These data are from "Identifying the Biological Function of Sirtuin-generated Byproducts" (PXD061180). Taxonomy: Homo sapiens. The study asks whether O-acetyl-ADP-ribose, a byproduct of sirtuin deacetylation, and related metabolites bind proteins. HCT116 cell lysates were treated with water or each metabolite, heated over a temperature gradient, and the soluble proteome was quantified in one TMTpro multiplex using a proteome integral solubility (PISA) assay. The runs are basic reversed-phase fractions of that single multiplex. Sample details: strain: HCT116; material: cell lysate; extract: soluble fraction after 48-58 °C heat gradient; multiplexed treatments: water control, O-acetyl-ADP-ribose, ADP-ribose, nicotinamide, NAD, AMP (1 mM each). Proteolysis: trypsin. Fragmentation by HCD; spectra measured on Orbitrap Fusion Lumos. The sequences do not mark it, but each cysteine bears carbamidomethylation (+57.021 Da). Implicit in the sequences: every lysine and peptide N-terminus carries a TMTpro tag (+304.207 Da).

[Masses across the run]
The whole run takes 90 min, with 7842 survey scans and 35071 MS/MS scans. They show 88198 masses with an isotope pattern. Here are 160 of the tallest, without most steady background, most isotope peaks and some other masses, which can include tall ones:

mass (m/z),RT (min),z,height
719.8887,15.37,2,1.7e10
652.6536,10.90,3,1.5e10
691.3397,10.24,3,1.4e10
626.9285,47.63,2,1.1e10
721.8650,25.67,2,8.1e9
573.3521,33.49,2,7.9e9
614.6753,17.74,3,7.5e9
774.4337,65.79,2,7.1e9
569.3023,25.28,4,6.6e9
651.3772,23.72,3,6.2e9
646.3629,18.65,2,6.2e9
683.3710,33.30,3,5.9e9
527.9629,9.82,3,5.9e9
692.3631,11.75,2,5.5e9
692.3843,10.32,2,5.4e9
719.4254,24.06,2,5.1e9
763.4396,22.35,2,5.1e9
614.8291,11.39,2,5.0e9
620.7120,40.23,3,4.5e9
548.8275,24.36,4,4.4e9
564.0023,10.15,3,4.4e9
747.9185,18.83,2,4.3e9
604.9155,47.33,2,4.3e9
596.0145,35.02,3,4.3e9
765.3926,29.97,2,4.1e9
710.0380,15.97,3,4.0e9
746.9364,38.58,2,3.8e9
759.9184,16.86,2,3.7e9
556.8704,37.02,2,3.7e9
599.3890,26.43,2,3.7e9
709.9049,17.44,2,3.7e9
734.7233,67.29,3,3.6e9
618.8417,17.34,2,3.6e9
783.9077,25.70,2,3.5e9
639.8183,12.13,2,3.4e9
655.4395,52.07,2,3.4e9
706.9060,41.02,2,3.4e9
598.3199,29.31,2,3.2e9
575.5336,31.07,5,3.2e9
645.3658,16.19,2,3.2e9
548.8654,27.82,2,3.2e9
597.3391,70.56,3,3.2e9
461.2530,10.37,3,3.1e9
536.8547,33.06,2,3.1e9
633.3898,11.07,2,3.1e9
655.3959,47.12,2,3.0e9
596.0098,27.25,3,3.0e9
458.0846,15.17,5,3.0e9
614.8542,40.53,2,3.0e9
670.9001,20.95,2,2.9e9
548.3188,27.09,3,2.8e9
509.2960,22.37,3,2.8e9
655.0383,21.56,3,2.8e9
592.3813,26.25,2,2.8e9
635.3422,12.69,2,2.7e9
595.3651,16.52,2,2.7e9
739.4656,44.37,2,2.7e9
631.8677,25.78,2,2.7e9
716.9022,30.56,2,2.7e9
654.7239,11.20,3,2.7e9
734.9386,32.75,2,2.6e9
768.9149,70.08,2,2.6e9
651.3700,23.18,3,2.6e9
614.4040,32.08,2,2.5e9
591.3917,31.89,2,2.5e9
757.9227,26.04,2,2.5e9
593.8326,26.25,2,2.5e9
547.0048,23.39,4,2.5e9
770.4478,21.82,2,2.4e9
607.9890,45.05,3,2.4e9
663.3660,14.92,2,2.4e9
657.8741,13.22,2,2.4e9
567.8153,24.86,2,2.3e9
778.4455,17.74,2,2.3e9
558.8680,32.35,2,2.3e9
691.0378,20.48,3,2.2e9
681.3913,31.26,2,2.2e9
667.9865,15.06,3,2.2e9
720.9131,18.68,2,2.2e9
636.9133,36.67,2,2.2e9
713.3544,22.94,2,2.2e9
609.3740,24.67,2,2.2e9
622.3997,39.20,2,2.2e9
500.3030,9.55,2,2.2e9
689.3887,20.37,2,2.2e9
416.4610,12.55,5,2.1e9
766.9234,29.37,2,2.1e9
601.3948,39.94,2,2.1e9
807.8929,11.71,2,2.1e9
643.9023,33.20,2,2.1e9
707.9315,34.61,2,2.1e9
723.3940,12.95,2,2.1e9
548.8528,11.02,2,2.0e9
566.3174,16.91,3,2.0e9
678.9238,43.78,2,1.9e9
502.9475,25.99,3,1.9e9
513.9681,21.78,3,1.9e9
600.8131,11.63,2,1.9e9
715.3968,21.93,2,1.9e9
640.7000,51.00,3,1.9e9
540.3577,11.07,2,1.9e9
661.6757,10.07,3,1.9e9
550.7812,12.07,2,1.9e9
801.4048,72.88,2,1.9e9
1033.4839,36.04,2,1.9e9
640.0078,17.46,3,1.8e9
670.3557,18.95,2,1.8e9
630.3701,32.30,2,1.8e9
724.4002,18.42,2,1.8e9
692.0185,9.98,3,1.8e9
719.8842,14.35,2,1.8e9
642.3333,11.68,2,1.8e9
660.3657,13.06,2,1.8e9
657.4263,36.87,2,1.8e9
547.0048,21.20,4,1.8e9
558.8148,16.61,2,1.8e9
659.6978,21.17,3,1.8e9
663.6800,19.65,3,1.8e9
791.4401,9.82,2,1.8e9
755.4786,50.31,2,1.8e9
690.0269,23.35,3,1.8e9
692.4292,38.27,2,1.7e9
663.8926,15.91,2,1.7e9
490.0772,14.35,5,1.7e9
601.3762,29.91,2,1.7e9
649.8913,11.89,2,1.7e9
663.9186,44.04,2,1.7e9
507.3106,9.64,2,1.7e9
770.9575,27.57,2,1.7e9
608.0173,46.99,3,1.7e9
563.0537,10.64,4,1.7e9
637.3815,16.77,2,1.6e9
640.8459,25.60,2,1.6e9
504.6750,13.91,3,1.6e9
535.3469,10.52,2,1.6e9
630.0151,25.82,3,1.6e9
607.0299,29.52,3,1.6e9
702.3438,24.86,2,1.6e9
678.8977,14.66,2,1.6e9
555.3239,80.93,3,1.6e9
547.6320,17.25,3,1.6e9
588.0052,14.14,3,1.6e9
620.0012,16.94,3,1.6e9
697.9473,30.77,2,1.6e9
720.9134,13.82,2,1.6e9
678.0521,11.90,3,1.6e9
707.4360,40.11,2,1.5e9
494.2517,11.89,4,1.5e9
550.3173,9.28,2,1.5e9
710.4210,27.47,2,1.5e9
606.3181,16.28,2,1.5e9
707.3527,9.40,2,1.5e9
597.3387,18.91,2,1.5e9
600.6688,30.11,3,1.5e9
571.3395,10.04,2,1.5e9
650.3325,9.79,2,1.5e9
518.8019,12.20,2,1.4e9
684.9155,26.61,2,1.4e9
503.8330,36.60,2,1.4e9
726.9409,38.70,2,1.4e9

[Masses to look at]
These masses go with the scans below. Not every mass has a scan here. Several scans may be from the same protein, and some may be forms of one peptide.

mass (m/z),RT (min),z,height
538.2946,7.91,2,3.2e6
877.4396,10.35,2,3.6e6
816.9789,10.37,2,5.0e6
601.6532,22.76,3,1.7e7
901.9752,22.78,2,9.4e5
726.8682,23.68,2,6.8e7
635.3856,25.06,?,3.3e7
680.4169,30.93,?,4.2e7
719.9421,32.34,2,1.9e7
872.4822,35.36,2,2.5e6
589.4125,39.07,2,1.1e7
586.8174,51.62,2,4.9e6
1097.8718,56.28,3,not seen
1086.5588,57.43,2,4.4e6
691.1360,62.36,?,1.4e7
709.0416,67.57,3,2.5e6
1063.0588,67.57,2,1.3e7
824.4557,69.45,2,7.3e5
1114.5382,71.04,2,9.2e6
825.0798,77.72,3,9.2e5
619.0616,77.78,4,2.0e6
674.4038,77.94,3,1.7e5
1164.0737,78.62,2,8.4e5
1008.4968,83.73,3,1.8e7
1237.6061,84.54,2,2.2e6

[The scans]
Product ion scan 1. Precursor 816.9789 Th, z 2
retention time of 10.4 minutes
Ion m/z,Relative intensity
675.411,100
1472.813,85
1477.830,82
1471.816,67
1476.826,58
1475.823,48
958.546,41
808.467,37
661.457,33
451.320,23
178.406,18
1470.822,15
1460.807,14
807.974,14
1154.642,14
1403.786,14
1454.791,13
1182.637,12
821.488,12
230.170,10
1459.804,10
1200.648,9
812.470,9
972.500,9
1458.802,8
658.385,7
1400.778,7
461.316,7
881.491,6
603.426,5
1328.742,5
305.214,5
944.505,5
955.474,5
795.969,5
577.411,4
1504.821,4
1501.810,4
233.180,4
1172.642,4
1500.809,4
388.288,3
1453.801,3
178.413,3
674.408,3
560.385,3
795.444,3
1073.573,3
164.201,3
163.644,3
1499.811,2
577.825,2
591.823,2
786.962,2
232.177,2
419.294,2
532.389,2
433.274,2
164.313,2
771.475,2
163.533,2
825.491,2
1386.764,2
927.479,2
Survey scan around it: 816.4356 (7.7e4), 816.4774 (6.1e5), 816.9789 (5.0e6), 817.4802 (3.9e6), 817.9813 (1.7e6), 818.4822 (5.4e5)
What each peak is: 451.320 [y1 +K] | 661.457 [y3 +PI] | 821.488 [y4 +C] | 958.546 [y5 +H] | 1073.573 [y6 +D] | 1172.642 [y7 +V] | 461.316 [b1 +R] | 560.385 [b2 +V] | 675.411 [b3 +D] | 812.470 [b4 +H] | 972.500 [b5 +C] | 1182.637 [b7 +PI] | 591.823 [b7^2+] | 1154.642 [y7-18] | 577.825 [y7-18^2+] | 658.385 [b3-17] | 795.444 [b4-17] | 955.474 [b5-17] | 532.389 [a2] | 944.505 [a5] | 807.974 [precursor-18^2+] | 808.467 [precursor-17^2+] | 305.214 [tag ion]
Candidate sequences:
#1 RVDHCPIK, confident
Source protein: Peptidyl-prolyl cis-trans isomerase FKBP2 (FKBP2, P26885)

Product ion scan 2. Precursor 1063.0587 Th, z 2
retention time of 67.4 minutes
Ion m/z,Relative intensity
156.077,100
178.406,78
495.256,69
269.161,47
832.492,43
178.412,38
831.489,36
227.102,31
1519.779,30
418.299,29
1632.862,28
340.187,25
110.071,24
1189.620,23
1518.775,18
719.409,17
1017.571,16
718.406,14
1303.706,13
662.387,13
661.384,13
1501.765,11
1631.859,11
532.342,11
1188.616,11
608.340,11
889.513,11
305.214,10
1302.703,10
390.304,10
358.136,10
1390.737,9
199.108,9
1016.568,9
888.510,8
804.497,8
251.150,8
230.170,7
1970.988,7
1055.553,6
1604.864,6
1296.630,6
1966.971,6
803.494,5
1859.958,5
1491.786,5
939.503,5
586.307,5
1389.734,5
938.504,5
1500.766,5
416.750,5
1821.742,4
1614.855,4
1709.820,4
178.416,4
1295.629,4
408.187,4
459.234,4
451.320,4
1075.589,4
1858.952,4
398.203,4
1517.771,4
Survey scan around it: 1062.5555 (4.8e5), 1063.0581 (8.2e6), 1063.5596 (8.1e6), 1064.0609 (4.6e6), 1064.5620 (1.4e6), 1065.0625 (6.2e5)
What each peak is: 156.077 [y1 +H] | 269.161 [y2 +L] | 398.203 [y3 +E] | 495.256 [y4 +P] | 608.340 [y5 +L] | 418.299 [b1 +I] | 532.342 [b2 +N] | 661.384 [b3 +E] | 718.406 [b4 +G] | 831.489 [b5 +I] | 888.510 [b6 +G] | 1016.568 [b7 +Q] | 1188.616 [b9 +GD] | 1517.771 [b12 +LSE] | 251.150 [y2-18] | 390.304 [a1] | 803.494 [a5] | 199.108 [int(PE-28)] | 227.102 [int(PE)] | 340.187 [int(ELP)] | 358.136 [int(GQGD)] | 110.071 [Imm-H] | 305.214 [tag ion]
Candidate sequences:
#1 INEGIGQGDLSELPELH, confident
Source protein: Peroxisomal acyl-coenzyme A oxidase 1 (ACOX1, Q15067)

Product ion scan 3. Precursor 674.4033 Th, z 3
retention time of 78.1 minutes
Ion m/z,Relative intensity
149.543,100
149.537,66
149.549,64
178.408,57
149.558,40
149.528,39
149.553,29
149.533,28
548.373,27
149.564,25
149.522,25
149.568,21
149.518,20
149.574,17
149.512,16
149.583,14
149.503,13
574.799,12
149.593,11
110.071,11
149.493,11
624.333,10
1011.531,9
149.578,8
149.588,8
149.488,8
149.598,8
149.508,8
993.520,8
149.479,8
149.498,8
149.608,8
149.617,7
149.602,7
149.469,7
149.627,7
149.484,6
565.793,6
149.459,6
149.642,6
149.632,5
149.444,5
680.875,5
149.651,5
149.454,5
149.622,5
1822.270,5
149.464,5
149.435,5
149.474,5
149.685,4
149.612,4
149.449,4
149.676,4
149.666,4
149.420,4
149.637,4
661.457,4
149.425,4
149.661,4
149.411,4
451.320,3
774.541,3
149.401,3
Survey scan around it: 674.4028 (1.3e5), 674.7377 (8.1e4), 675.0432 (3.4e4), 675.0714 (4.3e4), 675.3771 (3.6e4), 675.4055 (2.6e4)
What each peak is: 451.320 [y1 +K] | 548.373 [y2 +P] | 661.457 [y3 +I] | 774.541 [y4 +L] | 1011.531 [b6] | 574.799 [b7^2+ +H] | 624.333 [b8^2+ +V] | 680.875 [b9^2+ +L] | 993.520 [b6-18] | 565.793 [b7-18^2+] | 110.071 [Imm-H]
Candidate sequences:
#1 N(deam)EFTITHVLIPK, tentative
Source protein: STAM-binding protein (STAMBP, O95630), if the peptide is right

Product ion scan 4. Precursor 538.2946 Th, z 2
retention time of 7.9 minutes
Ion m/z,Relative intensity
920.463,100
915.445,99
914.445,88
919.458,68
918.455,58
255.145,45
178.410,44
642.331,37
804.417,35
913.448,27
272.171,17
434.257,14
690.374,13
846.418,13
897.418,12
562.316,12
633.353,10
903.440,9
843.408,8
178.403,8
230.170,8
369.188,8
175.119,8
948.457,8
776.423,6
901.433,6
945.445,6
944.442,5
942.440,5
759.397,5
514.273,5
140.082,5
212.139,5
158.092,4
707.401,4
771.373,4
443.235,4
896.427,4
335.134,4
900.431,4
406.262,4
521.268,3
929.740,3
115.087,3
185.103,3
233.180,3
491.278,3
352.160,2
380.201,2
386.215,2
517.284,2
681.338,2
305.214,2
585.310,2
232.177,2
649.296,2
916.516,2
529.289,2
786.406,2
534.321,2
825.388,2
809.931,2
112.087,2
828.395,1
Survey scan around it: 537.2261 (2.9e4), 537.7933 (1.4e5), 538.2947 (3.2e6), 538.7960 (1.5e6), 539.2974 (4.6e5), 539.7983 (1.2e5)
What each peak is: 175.119 [y1 +R] | 272.171 [y2 +P] | 386.215 [y3 +N] | 443.235 [y4 +G] | 514.273 [y5 +A] | 585.310 [y6 +A] | 642.331 [y7 +G] | 434.257 [b1 +E] | 491.278 [b2 +G] | 562.316 [b3 +A] | 633.353 [b4 +A] | 690.374 [b5 +G] | 804.417 [b6 +N] | 158.092 [y1-17] | 255.145 [y2-17] | 369.188 [y3-17] | 786.406 [b6-18] | 406.262 [a1] | 534.321 [a3] | 776.423 [a6] | 529.289 [precursor-18^2+] | 112.087 [Imm-R-17] | 305.214 [tag ion]
Candidate sequences:
#1 EGAAGNPR, confident
Source protein: Adaptin ear-binding coat-associated protein 2 (NECAP2, Q9NVZ3)

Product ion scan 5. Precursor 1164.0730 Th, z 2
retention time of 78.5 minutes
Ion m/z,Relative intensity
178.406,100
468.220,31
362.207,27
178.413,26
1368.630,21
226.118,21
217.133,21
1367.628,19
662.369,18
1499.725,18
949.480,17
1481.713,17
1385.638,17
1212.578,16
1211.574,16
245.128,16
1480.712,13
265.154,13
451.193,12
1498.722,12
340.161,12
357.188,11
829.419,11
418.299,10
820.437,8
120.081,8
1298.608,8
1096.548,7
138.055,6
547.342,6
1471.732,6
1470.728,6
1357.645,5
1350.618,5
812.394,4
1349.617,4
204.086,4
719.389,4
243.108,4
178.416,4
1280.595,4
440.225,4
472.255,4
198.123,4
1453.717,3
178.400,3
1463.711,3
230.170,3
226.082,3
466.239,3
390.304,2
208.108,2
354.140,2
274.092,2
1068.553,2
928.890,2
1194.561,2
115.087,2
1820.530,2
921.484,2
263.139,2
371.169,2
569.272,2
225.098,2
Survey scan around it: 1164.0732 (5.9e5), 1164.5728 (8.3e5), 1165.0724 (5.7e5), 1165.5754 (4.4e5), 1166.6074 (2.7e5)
What each peak is: 265.154 [y2 +FV] | 362.207 [y3 +P] | 829.419 [y7] | 418.299 [b1 +L] | 547.342 [b2 +E] | 662.369 [b3 +D] | 719.389 [b4 +G] | 820.437 [b5 +T] | 949.480 [b6 +E] | 1096.548 [b7 +F] | 1211.574 [b8 +D] | 1298.608 [b9 +S] | 1385.638 [b10 +S] | 1498.722 [b11 +L] | 472.255 [y4-18] | 812.394 [y7-17] | 1280.595 [b9-18] | 1367.628 [b10-18] | 1480.712 [b11-18] | 390.304 [a1] | 921.484 [a6] | 1068.553 [a7] | 1357.645 [a10] | 1470.728 [a11] | 340.161 [int(PQN)] | 371.169 [int(QNQ)] | 468.220 [int(PQNQ)] | 120.081 [Imm-F] | 1212.578 [b8 iso1] | 1368.630 [b10-18 iso1] | 1471.732 [a11 iso1] | 1481.713 [b11-18 iso1] | 1499.725 [b11 iso1]
Candidate sequences:
#1 LEDGTEFDSSLPQNQPFV, confident
Source protein: Peptidyl-prolyl cis-trans isomerase FKBP2 (FKBP2, P26885)

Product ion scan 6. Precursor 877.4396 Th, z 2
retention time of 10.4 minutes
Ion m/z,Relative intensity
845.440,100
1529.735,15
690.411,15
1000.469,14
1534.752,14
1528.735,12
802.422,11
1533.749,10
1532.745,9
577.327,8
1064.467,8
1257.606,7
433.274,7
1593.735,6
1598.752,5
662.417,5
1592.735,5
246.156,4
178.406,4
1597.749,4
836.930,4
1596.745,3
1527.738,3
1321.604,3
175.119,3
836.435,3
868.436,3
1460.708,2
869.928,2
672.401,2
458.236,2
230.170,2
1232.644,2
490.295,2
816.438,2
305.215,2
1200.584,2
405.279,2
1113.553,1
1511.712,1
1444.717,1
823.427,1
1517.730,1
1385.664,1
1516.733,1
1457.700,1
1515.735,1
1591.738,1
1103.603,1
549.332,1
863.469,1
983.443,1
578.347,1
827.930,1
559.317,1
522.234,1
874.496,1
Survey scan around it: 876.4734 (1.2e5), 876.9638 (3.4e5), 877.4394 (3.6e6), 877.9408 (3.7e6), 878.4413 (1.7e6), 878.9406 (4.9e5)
What each peak is: 175.119 [y1 +R] | 246.156 [y2 +A] | 522.234 [y4 +M(ox)E] | 1064.467 [y9] | 1321.604 [y12 +GSI] | 433.274 [b1 +Q] | 490.295 [b2 +G] | 577.327 [b3 +S] | 690.411 [b4 +I] | 874.496 [b6 +PS] | 1103.603 [b8 +TQ] | 1232.644 [b9 +E] | 458.236 [y4-64] | 1000.469 [y9-64] | 1113.553 [y10-64] | 1200.584 [y11-64] | 1257.606 [y12-64] | 559.317 [b3-18] | 672.401 [b4-18] | 1444.717 [b11-64] | 405.279 [a1] | 549.332 [a3] | 662.417 [a4] | 845.440 [precursor-64^2+] | 868.436 [precursor-18^2+] | 305.215 [tag ion]
Candidate sequences:
#1 QGSIPSTQEM(ox)EAR, confident
Source protein: Abscission/NoCut checkpoint regulator (ZFYVE19, Q96K21)

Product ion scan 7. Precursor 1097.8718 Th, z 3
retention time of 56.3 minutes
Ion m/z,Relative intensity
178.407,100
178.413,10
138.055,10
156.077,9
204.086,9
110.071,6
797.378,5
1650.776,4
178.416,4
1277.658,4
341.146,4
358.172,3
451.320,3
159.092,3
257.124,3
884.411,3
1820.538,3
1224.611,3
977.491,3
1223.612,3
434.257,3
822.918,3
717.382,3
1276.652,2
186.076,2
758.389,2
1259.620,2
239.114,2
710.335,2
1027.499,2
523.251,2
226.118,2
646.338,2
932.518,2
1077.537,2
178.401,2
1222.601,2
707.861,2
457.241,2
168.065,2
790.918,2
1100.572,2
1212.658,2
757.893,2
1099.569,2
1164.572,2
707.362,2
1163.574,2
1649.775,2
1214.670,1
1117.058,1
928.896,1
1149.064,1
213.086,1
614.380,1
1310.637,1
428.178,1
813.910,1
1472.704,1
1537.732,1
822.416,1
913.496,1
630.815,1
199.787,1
What each peak is: 156.077 [y1 +H] | 257.124 [y2 +T] | 358.172 [y3 +T] | 457.241 [y4 +V] | 797.378 [y7 +PQD] | 884.411 [y8 +S] | 1222.601 [y11 +PQL] | 1649.775 [y15] | 434.257 [b1 +E] | 710.335 [b3 +M(ox)E] | 977.491 [b6 +PLG] | 1163.574 [b7 +W] | 1276.652 [b8 +I] | 707.362 [b9^2+ +H] | 239.114 [y2-18] | 646.338 [b3-64] | 913.496 [b6-64] | 1099.569 [b7-64] | 1212.658 [b8-64] | 341.146 [int(PNE)] | 428.178 [int(PNES)] | 110.071 [Imm-H] | 159.092 [Imm-W] | 707.861 [b9^2+ iso1] | 1100.572 [b7-64 iso1] | 1164.572 [b7 iso1] | 1223.612 [y11 iso1] | 1224.611 [y11 iso2] | 1277.658 [b8 iso1]
Candidate sequences:
#1 EM(ox)EPLGWIHTQPNESPQLSPQDVTTH, confident
Source protein: Pre-mRNA-processing-splicing factor 8 (PRPF8, Q6P2Q9)

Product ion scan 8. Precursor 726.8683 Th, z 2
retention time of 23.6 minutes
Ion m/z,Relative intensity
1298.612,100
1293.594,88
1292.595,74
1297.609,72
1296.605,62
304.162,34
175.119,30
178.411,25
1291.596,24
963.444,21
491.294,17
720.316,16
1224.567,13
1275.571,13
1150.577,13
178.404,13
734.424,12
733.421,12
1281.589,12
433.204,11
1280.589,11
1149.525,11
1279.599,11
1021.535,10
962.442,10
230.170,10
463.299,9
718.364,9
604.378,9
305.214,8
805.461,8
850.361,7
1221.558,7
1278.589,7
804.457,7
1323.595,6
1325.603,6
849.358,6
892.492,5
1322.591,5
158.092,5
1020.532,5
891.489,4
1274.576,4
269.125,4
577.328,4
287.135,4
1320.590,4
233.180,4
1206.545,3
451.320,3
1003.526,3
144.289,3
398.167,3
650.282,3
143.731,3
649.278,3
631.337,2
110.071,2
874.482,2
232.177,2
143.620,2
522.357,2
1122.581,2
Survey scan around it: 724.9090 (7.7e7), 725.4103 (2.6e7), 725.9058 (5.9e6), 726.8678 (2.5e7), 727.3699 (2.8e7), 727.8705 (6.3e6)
What each peak is: 175.119 [y1 +R] | 304.162 [y2 +E] | 433.204 [y3 +E] | 649.278 [y5 +SE] | 720.316 [y6 +A] | 849.358 [y7 +E] | 962.442 [y8 +L] | 491.294 [b1 +W] | 604.378 [b2 +L] | 733.421 [b3 +E] | 804.457 [b4 +A] | 891.489 [b5 +S] | 1020.532 [b6 +E] | 158.092 [y1-17] | 287.135 [y2-17] | 463.299 [a1] | 305.214 [tag ion]
Candidate sequences:
#1 WLEASEEER, confident
Source protein: Ribosome biogenesis protein BOP1 (BOP1, Q14137)

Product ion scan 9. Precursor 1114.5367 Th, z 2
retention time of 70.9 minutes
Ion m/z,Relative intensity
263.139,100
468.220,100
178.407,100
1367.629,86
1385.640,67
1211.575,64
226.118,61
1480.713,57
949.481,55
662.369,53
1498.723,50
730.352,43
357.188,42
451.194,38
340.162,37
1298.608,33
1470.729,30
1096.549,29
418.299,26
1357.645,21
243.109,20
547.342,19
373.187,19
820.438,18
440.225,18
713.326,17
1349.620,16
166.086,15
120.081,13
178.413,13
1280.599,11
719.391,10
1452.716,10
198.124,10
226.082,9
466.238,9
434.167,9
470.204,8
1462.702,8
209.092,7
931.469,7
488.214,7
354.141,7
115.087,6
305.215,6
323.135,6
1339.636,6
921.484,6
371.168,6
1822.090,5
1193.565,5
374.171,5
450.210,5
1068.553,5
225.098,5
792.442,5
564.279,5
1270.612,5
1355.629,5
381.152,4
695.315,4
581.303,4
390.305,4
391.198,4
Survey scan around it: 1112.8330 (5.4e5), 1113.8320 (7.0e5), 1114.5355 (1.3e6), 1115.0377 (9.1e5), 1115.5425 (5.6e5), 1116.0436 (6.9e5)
Against scan 5, the neutral mass is about 99.07 Da lighter. Shared peaks include scan 5's b4, b5, b6, b7, b8, b9, b10 and b11. Shifted by that mass: scan 5's y2 to 166.086 (y1 here), y3 to 263.139 (y2 here), y7 to 730.352 (y6 here).
What each peak is: 166.086 [y1 +F] | 263.139 [y2 +P] | 391.198 [y3 +Q] | 730.352 [y6 +PQN] | 418.299 [b1 +L] | 547.342 [b2 +E] | 662.369 [b3 +D] | 719.391 [b4 +G] | 820.438 [b5 +T] | 949.481 [b6 +E] | 1096.549 [b7 +F] | 1211.575 [b8 +D] | 1298.608 [b9 +S] | 1385.640 [b10 +S] | 1498.723 [b11 +L] | 373.187 [y3-18] | 374.171 [y3-17] | 488.214 [y4-17] | 713.326 [y6-17] | 931.469 [b6-18] | 1193.565 [b8-18] | 1280.599 [b9-18] | 1367.629 [b10-18] | 1480.713 [b11-18] | 390.305 [a1] | 792.442 [a5] | 921.484 [a6] | 1068.553 [a7] | 1270.612 [a9] | 1357.645 [a10] | 1470.729 [a11] | 198.124 [int(PQ-28)] | 226.118 [int(PQ)] | 243.109 [int(QN)] | 340.162 [int(PQN)] | 371.168 [int(QNQ)] | 468.220 [int(PQNQ)] | 120.081 [Imm-F] | 305.215 [tag ion]
Candidate sequences:
#1 LEDGTEFDSSLPQNQPF, confident
Source protein: Peptidyl-prolyl cis-trans isomerase FKBP2 (FKBP2, P26885)

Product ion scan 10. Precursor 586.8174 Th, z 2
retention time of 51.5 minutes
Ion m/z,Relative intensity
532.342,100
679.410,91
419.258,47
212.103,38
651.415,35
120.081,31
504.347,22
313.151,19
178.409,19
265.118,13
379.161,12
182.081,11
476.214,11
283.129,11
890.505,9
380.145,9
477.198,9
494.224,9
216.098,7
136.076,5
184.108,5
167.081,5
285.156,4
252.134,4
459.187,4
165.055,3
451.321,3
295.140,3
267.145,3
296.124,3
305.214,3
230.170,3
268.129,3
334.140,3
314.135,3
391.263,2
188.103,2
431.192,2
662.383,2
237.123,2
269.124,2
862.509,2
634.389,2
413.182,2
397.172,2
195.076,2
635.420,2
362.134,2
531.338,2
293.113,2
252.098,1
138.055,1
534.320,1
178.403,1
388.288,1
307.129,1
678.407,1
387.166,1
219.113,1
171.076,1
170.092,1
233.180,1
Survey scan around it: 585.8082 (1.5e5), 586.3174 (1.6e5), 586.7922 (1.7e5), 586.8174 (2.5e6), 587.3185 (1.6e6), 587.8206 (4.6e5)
What each peak is: 182.081 [y1 +Y] | 283.129 [y2 +T] | 397.172 [y3 +N] | 494.224 [y4 +P] | 419.258 [b1 +N] | 532.342 [b2 +L] | 679.410 [b3 +F] | 890.505 [b5 +PN] | 265.118 [y2-18] | 379.161 [y3-18] | 380.145 [y3-17] | 476.214 [y4-18] | 477.198 [y4-17] | 662.383 [b3-17] | 391.263 [a1] | 504.347 [a2] | 651.415 [a3] | 862.509 [a5] | 184.108 [int(PN-28)] | 188.103 [int(NT-28)] | 212.103 [int(PN)] | 216.098 [int(NT)] | 295.140 [int(PNT-18)] | 313.151 [int(PNT)] | 120.081 [Imm-F] | 136.076 [Imm-Y] | 305.214 [tag ion]
Candidate sequences:
#1 NLFPNTY, confident
Source protein: Choline-phosphate cytidylyltransferase A (PCYT1A, P49585)

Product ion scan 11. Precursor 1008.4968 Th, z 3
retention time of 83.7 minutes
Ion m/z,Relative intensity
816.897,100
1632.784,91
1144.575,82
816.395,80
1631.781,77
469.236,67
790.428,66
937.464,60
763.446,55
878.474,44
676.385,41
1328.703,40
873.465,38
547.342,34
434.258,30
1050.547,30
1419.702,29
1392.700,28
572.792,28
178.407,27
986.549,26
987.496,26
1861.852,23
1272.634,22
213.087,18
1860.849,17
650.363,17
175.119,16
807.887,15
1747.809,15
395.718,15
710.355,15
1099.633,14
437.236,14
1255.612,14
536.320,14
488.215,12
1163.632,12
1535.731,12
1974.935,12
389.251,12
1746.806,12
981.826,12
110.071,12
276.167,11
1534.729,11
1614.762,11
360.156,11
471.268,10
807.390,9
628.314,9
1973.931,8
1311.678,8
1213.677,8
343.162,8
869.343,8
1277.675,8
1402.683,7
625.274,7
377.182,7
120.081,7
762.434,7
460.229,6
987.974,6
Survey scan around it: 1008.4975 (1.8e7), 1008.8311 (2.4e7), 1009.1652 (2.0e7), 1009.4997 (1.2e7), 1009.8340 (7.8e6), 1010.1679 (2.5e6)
What each peak is: 175.119 [y1 +R] | 276.167 [y2 +T] | 389.251 [y3 +L] | 536.320 [y4 +F] | 650.363 [y5 +N] | 763.446 [y6 +L] | 878.474 [y7 +D] | 1144.575 [y9 +HE] | 572.792 [y9^2+] | 1272.634 [y10 +Q] | 1419.702 [y11 +F] | 710.355 [y11^2+] | 1534.729 [y12 +D] | 1631.781 [y13 +P] | 816.395 [y13^2+] | 1746.806 [y14 +D] | 1860.849 [y15 +N] | 1973.931 [y16 +L] | 434.258 [b1 +E] | 547.342 [b2 +I] | 676.385 [b3 +E] | 790.428 [b4 +N] | 937.464 [b5 +M(ox)] | 1050.547 [b6 +I] | 1163.632 [b7 +L] | 1277.675 [b8 +N] | 1392.700 [b9 +D] | 1255.612 [y10-17] | 628.314 [y10-17^2+] | 1402.683 [y11-17] | 1614.762 [y13-17] | 807.390 [y13-18^2+] | 807.887 [y13-17^2+] | 873.465 [b5-64] | 986.549 [b6-64] | 1099.633 [b7-64] | 1213.677 [b8-64] | 1328.703 [b9-64] | 762.434 [a4] | 213.087 [int(DP)] | 343.162 [int(LND)] | 360.156 [int(PDF)] | 488.215 [int(PDFQ)] | 625.274 [int(PDFQH)] | 110.071 [Imm-H] | 120.081 [Imm-F] | 816.897 [y13^2+ iso1] | 1535.731 [y12 iso1] | 1632.784 [y13 iso1] | 1747.809 [y14 iso1] | 1861.852 [y15 iso1] | 1974.935 [y16 iso1]
Candidate sequences:
#1 EIENM(ox)ILNDPDFQHEDLNFLTR, confident
Source protein: Peroxisomal acyl-coenzyme A oxidase 1 (ACOX1, Q15067)

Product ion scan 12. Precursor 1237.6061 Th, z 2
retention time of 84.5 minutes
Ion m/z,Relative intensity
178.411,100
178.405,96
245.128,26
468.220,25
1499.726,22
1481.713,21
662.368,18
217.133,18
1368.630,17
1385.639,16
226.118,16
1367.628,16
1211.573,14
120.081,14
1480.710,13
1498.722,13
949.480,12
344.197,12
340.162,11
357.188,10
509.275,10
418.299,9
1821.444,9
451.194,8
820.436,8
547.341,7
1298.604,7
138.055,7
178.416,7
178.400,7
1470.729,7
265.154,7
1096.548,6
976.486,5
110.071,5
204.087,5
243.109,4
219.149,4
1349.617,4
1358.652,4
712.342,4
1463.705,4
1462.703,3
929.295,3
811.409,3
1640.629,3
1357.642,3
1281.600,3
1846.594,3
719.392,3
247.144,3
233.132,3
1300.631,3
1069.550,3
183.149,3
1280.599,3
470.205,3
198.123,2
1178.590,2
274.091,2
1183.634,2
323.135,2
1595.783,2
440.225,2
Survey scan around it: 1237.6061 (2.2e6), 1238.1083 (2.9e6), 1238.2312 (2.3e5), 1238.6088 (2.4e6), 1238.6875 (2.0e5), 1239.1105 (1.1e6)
Against scan 5, the neutral mass is about 147.07 Da heavier. Recurring here: scan 5's b4, b5, b6, b7, b8, b9, b10 and b11. Moved by the same mass: that scan's y3 to 509.275 (y4 here), y7 to 976.486 (y8 here).
What each peak is: 265.154 [y2 +VF] | 509.275 [y4 +PF] | 976.486 [y8] | 418.299 [b1 +L] | 547.341 [b2 +E] | 662.368 [b3 +D] | 719.392 [b4 +G] | 820.436 [b5 +T] | 949.480 [b6 +E] | 1096.548 [b7 +F] | 1211.573 [b8 +D] | 1298.604 [b9 +S] | 1385.639 [b10 +S] | 1498.722 [b11 +L] | 1595.783 [b12 +P] | 247.144 [y2-18] | 1280.599 [b9-18] | 1367.628 [b10-18] | 1480.710 [b11-18] | 1357.642 [a10] | 1470.729 [a11] | 340.162 [int(PQN)] | 344.197 [int(PFV)] | 468.220 [int(PQNQ)] | 712.342 [int(PQNQPF)] | 120.081 [Imm-F] | 1281.600 [b9-18 iso1] | 1358.652 [a10 iso1] | 1368.630 [b10-18 iso1] | 1481.713 [b11-18 iso1] | 1499.726 [b11 iso1]
Candidate sequences:
#1 LEDGTEFDSSLPQNQPFVF, confident
Source protein: Peptidyl-prolyl cis-trans isomerase FKBP2 (FKBP2, P26885)

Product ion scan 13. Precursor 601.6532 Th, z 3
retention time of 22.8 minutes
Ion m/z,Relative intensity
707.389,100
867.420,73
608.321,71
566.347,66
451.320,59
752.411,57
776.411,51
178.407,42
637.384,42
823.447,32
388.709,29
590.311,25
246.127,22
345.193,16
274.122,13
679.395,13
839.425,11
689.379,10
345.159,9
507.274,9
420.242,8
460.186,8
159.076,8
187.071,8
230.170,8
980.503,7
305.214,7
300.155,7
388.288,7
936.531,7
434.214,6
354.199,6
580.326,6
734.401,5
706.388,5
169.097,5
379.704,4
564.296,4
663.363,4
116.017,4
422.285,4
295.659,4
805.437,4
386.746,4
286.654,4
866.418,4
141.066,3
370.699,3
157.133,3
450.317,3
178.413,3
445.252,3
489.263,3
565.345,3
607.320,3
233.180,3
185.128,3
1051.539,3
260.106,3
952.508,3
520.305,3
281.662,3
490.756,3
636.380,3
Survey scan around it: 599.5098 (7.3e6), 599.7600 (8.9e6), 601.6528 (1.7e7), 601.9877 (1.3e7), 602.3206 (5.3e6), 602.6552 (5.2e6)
What each peak is: 451.320 [y1 +K] | 566.347 [y2 +D] | 637.384 [y3 +A] | 752.411 [y4 +D] | 823.447 [y5 +A] | 936.531 [y6 +L] | 420.242 [b1 +D] | 507.274 [b2 +S] | 608.321 [b3 +T] | 707.389 [b4 +V] | 867.420 [b5 +C] | 980.503 [b6 +L] | 1051.539 [b7 +A] | 734.401 [y4-18] | 805.437 [y5-18] | 489.263 [b2-18] | 590.311 [b3-18] | 689.379 [b4-18] | 580.326 [a3] | 679.395 [a4] | 839.425 [a5] | 952.508 [a6] | 157.133 [int(LA-28)] | 159.076 [int(AD-28)] | 185.128 [int(LA)] | 187.071 [int(AD)] | 246.127 [int(CL-28)] | 260.106 [int(VC)] | 274.122 [int(CL)] | 300.155 [int(LAD)] | 345.159 [int(CLA)] | 460.186 [int(CLAD)] | 305.214 [tag ion]
Candidate sequences:
#1 DSTVCLADADK, confident
Source protein: Actin-related protein 2/3 complex subunit 1B (ARPC1B, O15143)

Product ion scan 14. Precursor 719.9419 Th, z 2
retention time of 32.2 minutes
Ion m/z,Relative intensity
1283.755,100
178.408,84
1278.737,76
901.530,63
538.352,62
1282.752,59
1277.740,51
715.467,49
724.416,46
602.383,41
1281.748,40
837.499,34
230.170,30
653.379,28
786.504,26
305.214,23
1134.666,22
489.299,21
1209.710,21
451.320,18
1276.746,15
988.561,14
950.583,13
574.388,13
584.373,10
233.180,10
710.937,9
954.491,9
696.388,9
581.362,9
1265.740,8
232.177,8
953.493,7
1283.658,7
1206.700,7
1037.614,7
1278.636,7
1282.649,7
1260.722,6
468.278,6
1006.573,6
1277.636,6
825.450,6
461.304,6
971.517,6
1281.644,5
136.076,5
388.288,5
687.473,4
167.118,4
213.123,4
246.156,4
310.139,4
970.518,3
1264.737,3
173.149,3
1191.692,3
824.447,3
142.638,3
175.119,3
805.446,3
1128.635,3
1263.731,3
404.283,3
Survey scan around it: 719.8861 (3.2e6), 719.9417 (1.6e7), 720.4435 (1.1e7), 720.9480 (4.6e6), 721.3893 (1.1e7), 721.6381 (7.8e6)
What each peak is: 451.320 [y1 +K] | 538.352 [y2 +S] | 653.379 [y3 +D] | 724.416 [y4 +A] | 837.499 [y5 +L] | 950.583 [y6 +L] | 1037.614 [y7 +S] | 489.299 [b2 +PS] | 602.383 [b3 +L] | 715.467 [b4 +L] | 786.504 [b5 +A] | 901.530 [b6 +D] | 988.561 [b7 +S] | 584.373 [b3-18] | 461.304 [a2] | 574.388 [a3] | 687.473 [a4] | 710.937 [precursor-18^2+] | 305.214 [tag ion]
Candidate sequences:
#1 PSLLADSK, confident
Source protein: Pre-mRNA-processing-splicing factor 8 (PRPF8, Q6P2Q9)

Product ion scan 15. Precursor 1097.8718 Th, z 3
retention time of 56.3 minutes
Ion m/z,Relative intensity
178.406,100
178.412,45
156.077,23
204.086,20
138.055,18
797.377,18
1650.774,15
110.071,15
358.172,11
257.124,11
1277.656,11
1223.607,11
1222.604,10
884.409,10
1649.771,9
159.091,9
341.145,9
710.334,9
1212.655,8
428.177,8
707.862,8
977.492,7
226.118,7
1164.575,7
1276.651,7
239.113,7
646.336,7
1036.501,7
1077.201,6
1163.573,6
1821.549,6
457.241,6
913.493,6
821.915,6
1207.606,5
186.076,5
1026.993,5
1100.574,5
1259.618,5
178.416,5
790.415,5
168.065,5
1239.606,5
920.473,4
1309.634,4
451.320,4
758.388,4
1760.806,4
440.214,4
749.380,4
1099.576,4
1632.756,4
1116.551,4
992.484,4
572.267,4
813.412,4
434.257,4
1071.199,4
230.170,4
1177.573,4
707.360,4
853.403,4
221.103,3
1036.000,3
Same precursor as scan 7 and at about the same time. The peaks in common include scan 7's y1, y2, y3, y4, y7, y8, y11 and y15.
What each peak is: 156.077 [y1 +H] | 257.124 [y2 +T] | 358.172 [y3 +T] | 457.241 [y4 +V] | 572.267 [y5 +D] | 797.377 [y7 +PQ] | 884.409 [y8 +S] | 1222.604 [y11 +PQL] | 1309.634 [y12 +S] | 1649.771 [y15 +PNE] | 434.257 [b1 +E] | 710.334 [b3 +M(ox)E] | 920.473 [b5 +PL] | 977.492 [b6 +G] | 1163.573 [b7 +W] | 1276.651 [b8 +I] | 707.360 [b9^2+ +H] | 821.915 [b11^2+ +TQ] | 239.113 [y2-18] | 1632.756 [y15-17] | 1760.806 [y16-17] | 646.336 [b3-64] | 913.493 [b6-64] | 1099.576 [b7-64] | 1212.655 [b8-64] | 1026.993 [b15-17^2+] | 1239.606 [b19-17^2+] | 341.145 [int(PNE)] | 428.177 [int(PNES)] | 440.214 [int(PQDV)] | 110.071 [Imm-H] | 159.091 [Imm-W] | 1100.574 [b7-64 iso1] | 1164.575 [b7 iso1] | 1223.607 [y11 iso1] | 1650.774 [y15 iso1]
Candidate sequences:
#1 EM(ox)EPLGWIHTQPNESPQLSPQDVTTH, confident
Source protein: Pre-mRNA-processing-splicing factor 8 (PRPF8, Q6P2Q9)

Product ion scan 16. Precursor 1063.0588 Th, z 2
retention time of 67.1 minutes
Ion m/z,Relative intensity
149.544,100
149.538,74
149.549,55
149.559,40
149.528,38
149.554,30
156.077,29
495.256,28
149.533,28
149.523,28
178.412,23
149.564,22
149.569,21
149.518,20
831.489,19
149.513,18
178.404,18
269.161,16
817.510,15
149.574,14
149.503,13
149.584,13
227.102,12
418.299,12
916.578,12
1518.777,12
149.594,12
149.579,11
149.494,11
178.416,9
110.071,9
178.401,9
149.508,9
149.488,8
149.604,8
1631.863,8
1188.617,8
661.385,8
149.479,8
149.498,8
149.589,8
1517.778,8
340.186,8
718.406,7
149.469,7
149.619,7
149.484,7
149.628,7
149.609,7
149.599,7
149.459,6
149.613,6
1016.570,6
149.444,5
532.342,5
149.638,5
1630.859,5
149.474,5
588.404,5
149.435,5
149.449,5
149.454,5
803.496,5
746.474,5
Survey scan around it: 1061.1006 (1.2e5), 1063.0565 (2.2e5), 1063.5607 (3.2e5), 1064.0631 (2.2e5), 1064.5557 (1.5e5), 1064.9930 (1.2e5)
The same precursor as scan 2 and at about the same time. The peaks in common include that scan's b4, b5, b7, b9, b12, y1, y2 and y4.
What each peak is: 156.077 [y1 +H] | 269.161 [y2 +L] | 495.256 [y4 +PE] | 418.299 [b1 +I] | 532.342 [b2 +N] | 661.385 [b3 +E] | 718.406 [b4 +G] | 831.489 [b5 +I] | 1016.570 [b7 +GQ] | 1188.617 [b9 +GD] | 1517.778 [b12 +LSE] | 1630.859 [b13 +L] | 803.496 [a5] | 110.071 [Imm-H] | 1518.777 [b12 iso1] | 1631.863 [b13 iso1]
Candidate sequences:
#1 INEGIGQGDLSELPELH, confident
Source protein: Peroxisomal acyl-coenzyme A oxidase 1 (ACOX1, Q15067)

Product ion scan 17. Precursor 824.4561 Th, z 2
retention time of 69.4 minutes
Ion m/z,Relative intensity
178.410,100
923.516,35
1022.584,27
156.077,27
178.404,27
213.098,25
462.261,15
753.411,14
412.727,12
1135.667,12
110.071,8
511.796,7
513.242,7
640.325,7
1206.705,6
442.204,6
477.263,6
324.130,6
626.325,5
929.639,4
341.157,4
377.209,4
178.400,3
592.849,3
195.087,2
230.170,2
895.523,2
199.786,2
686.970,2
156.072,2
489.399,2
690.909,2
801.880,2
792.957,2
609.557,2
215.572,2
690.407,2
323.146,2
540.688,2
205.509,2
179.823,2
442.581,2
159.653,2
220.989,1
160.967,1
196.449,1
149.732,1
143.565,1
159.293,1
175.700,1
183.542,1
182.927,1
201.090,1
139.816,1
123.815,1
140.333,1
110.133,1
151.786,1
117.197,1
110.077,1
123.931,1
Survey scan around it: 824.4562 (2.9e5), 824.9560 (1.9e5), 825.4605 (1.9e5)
What each peak is: 156.077 [y1 +H] | 213.098 [y2 +G] | 341.157 [y3 +Q] | 442.204 [y4 +T] | 513.242 [y5 +A] | 626.325 [y6 +L] | 477.263 [b2 +GD] | 640.325 [b3 +Y] | 753.411 [b4 +L] | 923.516 [b6 +AV] | 1022.584 [b7 +V] | 1135.667 [b8 +L] | 1206.705 [b9 +A] | 195.087 [y2-18] | 323.146 [y3-18] | 324.130 [y3-17] | 895.523 [a6] | 110.071 [Imm-H]
Candidate sequences:
#1 GDYLAVVLATQGH, confident
Source protein: Ribosome biogenesis protein BOP1 (BOP1, Q14137)

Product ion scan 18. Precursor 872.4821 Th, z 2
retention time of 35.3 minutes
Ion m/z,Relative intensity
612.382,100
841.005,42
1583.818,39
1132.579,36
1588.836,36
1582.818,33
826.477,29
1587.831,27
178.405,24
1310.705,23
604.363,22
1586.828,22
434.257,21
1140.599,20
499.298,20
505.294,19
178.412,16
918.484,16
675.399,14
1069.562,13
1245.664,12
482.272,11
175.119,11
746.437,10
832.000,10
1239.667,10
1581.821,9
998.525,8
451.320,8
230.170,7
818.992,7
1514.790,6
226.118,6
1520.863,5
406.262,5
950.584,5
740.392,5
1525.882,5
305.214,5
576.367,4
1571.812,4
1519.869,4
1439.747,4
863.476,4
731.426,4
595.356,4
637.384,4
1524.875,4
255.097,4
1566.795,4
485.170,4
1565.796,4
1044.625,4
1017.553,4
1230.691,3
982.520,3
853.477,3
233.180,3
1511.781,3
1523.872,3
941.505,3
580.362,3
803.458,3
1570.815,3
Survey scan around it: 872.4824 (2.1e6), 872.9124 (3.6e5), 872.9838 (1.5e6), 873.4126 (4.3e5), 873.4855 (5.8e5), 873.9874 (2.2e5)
What each peak is: 175.119 [y1 +R] | 499.298 [y4 +PQV] | 612.382 [y5 +L] | 826.477 [y7 +VD] | 941.505 [y8 +D] | 998.525 [y9 +G] | 1069.562 [y10 +A] | 1140.599 [y11 +A] | 1239.667 [y12 +V] | 1310.705 [y13 +A] | 434.257 [b1 +E] | 505.294 [b2 +A] | 604.363 [b3 +V] | 675.399 [b4 +A] | 746.437 [b5 +A] | 803.458 [b6 +G] | 918.484 [b7 +D] | 1017.553 [b8 +V] | 1132.579 [b9 +D] | 1245.664 [b10 +L] | 482.272 [y4-17] | 595.356 [y5-17] | 406.262 [a1] | 576.367 [a3] | 863.476 [precursor-18^2+] | 226.118 [int(PQ)] | 305.214 [tag ion]
Candidate sequences:
#1 EAVAAGDVDLPQVR, confident
Source protein: Carbohydrate deacetylase (YDJC, A8MPS7)

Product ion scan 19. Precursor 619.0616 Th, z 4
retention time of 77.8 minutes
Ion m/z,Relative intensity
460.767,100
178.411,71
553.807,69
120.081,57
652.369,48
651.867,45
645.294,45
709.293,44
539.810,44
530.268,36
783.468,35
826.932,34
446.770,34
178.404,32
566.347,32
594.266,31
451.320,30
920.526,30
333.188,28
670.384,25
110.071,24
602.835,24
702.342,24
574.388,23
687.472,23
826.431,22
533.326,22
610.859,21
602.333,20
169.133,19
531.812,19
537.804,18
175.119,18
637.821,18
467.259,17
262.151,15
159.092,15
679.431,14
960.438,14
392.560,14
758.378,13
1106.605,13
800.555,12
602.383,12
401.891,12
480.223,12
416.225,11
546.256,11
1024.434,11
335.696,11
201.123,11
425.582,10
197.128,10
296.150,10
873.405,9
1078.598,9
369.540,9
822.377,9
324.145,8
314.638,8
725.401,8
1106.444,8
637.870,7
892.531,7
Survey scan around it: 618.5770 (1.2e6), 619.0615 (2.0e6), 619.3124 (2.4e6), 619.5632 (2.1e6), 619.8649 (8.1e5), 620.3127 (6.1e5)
What each peak is: 175.119 [y1 +R] | 262.151 [y2 +S] | 333.188 [y3 +A] | 480.223 [y4 +M(ox)] | 594.266 [y5 +N] | 709.293 [y6 +D] | 822.377 [y7 +L] | 1024.434 [y9 +SD] | 533.326 [b2 +LD] | 670.384 [b3 +H] | 335.696 [b3^2+] | 783.468 [b4 +L] | 920.526 [b5 +H] | 460.767 [b5^2+] | 1106.605 [b6 +W] | 553.807 [b6^2+] | 369.540 [b6^3+] | 602.333 [b7^2+ +P] | 401.891 [b7^3+] | 651.867 [b8^2+ +V] | 725.401 [b9^2+ +F] | 826.431 [b11^2+ +SD] | 416.225 [y4-64] | 530.268 [y5-64] | 645.294 [y6-64] | 758.378 [y7-64] | 873.405 [y8-64] | 960.438 [y9-64] | 652.369 [b3-18] | 892.531 [a5] | 169.133 [int(PV-28)] | 197.128 [int(PV)] | 296.150 [int(HW-28)] | 324.145 [int(HW)] | 546.256 [int(PVFSD)] | 110.071 [Imm-H] | 120.081 [Imm-F] | 159.092 [Imm-W] | 602.835 [b7^2+ iso1] | 826.932 [b11^2+ iso1]
Candidate sequences:
#1 LDHLHWPVFSDLDNM(ox)ASR, confident
Source protein: Eukaryotic elongation factor 2 kinase (EEF2K, O00418)

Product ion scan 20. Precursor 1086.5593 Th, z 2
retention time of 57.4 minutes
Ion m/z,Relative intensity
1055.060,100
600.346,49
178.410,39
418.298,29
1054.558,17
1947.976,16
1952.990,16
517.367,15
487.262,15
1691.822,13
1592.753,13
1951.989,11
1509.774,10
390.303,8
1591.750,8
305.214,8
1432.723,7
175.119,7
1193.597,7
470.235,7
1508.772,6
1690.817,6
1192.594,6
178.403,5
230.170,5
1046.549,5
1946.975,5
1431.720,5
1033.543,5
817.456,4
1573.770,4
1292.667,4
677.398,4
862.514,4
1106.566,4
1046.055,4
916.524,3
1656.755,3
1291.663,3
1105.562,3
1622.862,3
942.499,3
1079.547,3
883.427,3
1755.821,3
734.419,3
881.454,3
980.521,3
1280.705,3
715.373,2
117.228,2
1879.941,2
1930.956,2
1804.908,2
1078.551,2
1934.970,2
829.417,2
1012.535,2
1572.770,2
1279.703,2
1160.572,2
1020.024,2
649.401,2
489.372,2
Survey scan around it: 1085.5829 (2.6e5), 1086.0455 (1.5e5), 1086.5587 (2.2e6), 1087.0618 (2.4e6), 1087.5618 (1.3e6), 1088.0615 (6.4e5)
What each peak is: 175.119 [y1 +R] | 487.262 [y4 +PSQ] | 600.346 [y5 +L] | 715.373 [y6 +D] | 829.417 [y7 +N] | 942.499 [y8 +L] | 1105.562 [y9 +Y] | 1192.594 [y10 +S] | 1291.663 [y11 +V] | 418.298 [b1 +L] | 517.367 [b2 +V] | 677.398 [b3 +C] | 734.419 [b4 +G] | 881.454 [b5 +M(ox)] | 980.521 [b6 +V] | 1572.770 [b11] | 470.235 [y4-17] | 1431.720 [y13-64] | 1591.750 [y14-64] | 1690.817 [y15-64] | 817.456 [b5-64] | 916.524 [b6-64] | 1279.703 [b9-64] | 1508.772 [b11-64] | 390.303 [a1] | 489.372 [a2] | 649.401 [a3] | 1054.558 [precursor-64^2+] | 305.214 [tag ion] | 1106.566 [y9 iso1] | 1193.597 [y10 iso1] | 1280.705 [b9-64 iso1] | 1292.667 [y11 iso1] | 1432.723 [y13-64 iso1] | 1509.774 [b11-64 iso1] | 1592.753 [y14-64 iso1]
Candidate sequences:
#1 LVCGM(ox)VSYLNDLPSQR, confident
Source protein: Peroxisomal acyl-coenzyme A oxidase 1 (ACOX1, Q15067)

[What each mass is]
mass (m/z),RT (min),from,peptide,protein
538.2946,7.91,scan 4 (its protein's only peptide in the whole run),EGAAGNPR,NECAP2 (rests on one peptide)
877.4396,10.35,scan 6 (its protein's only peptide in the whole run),QGSIPSTQEM(ox)EAR,ZFYVE19 (rests on one peptide)
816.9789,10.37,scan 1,RVDHCPIK,FKBP2
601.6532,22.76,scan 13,DSTVCLADADK,ARPC1B
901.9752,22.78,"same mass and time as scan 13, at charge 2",DSTVCLADADK,ARPC1B
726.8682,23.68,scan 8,WLEASEEER,BOP1
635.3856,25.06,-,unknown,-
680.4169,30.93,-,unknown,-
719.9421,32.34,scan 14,PSLLADSK,PRPF8
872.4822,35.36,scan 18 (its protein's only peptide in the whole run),EAVAAGDVDLPQVR,YDJC (rests on one peptide)
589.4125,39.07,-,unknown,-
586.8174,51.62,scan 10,NLFPNTY,PCYT1A
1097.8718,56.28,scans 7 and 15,EM(ox)EPLGWIHTQPNESPQLSPQDVTTH,PRPF8
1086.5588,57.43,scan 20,LVCGM(ox)VSYLNDLPSQR,ACOX1
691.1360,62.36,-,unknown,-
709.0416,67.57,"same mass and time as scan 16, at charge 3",INEGIGQGDLSELPELH,ACOX1
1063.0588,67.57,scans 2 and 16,INEGIGQGDLSELPELH,ACOX1
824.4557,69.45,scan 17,GDYLAVVLATQGH,BOP1
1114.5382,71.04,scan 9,LEDGTEFDSSLPQNQPF,FKBP2
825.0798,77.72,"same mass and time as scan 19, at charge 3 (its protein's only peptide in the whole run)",LDHLHWPVFSDLDNM(ox)ASR,EEF2K (rests on one peptide)
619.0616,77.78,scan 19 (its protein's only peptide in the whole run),LDHLHWPVFSDLDNM(ox)ASR,EEF2K (rests on one peptide)
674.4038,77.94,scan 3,N(deam)EFTITHVLIPK (uncertain),"STAMBP, if the peptide is right"
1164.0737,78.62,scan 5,LEDGTEFDSSLPQNQPFV,FKBP2
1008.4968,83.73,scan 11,EIENM(ox)ILNDPDFQHEDLNFLTR,ACOX1
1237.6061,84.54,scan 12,LEDGTEFDSSLPQNQPFVF,FKBP2

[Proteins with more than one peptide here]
- Scans 1, 5, 9 and 12: 4 peptides of Peptidyl-prolyl cis-trans isomerase FKBP2 (FKBP2, P26885). These scans cover residues 38-45 and 60-78 of its 142 residues.
- Scans 2, 11, 16 and 20: 3 peptides of Peroxisomal acyl-coenzyme A oxidase 1 (ACOX1, Q15067). These scans cover residues 35-56, 355-371 and 447-462 of its 660 residues.
- Scans 7, 14 and 15: 2 peptides of Pre-mRNA-processing-splicing factor 8 (PRPF8, Q6P2Q9). These scans cover residues 1642-1649 and 2171-2196 of its 2335 residues.
- Scans 8 and 17: 2 peptides of Ribosome biogenesis protein BOP1 (BOP1, Q14137). These scans cover residues 515-523 and 546-558 of its 746 residues.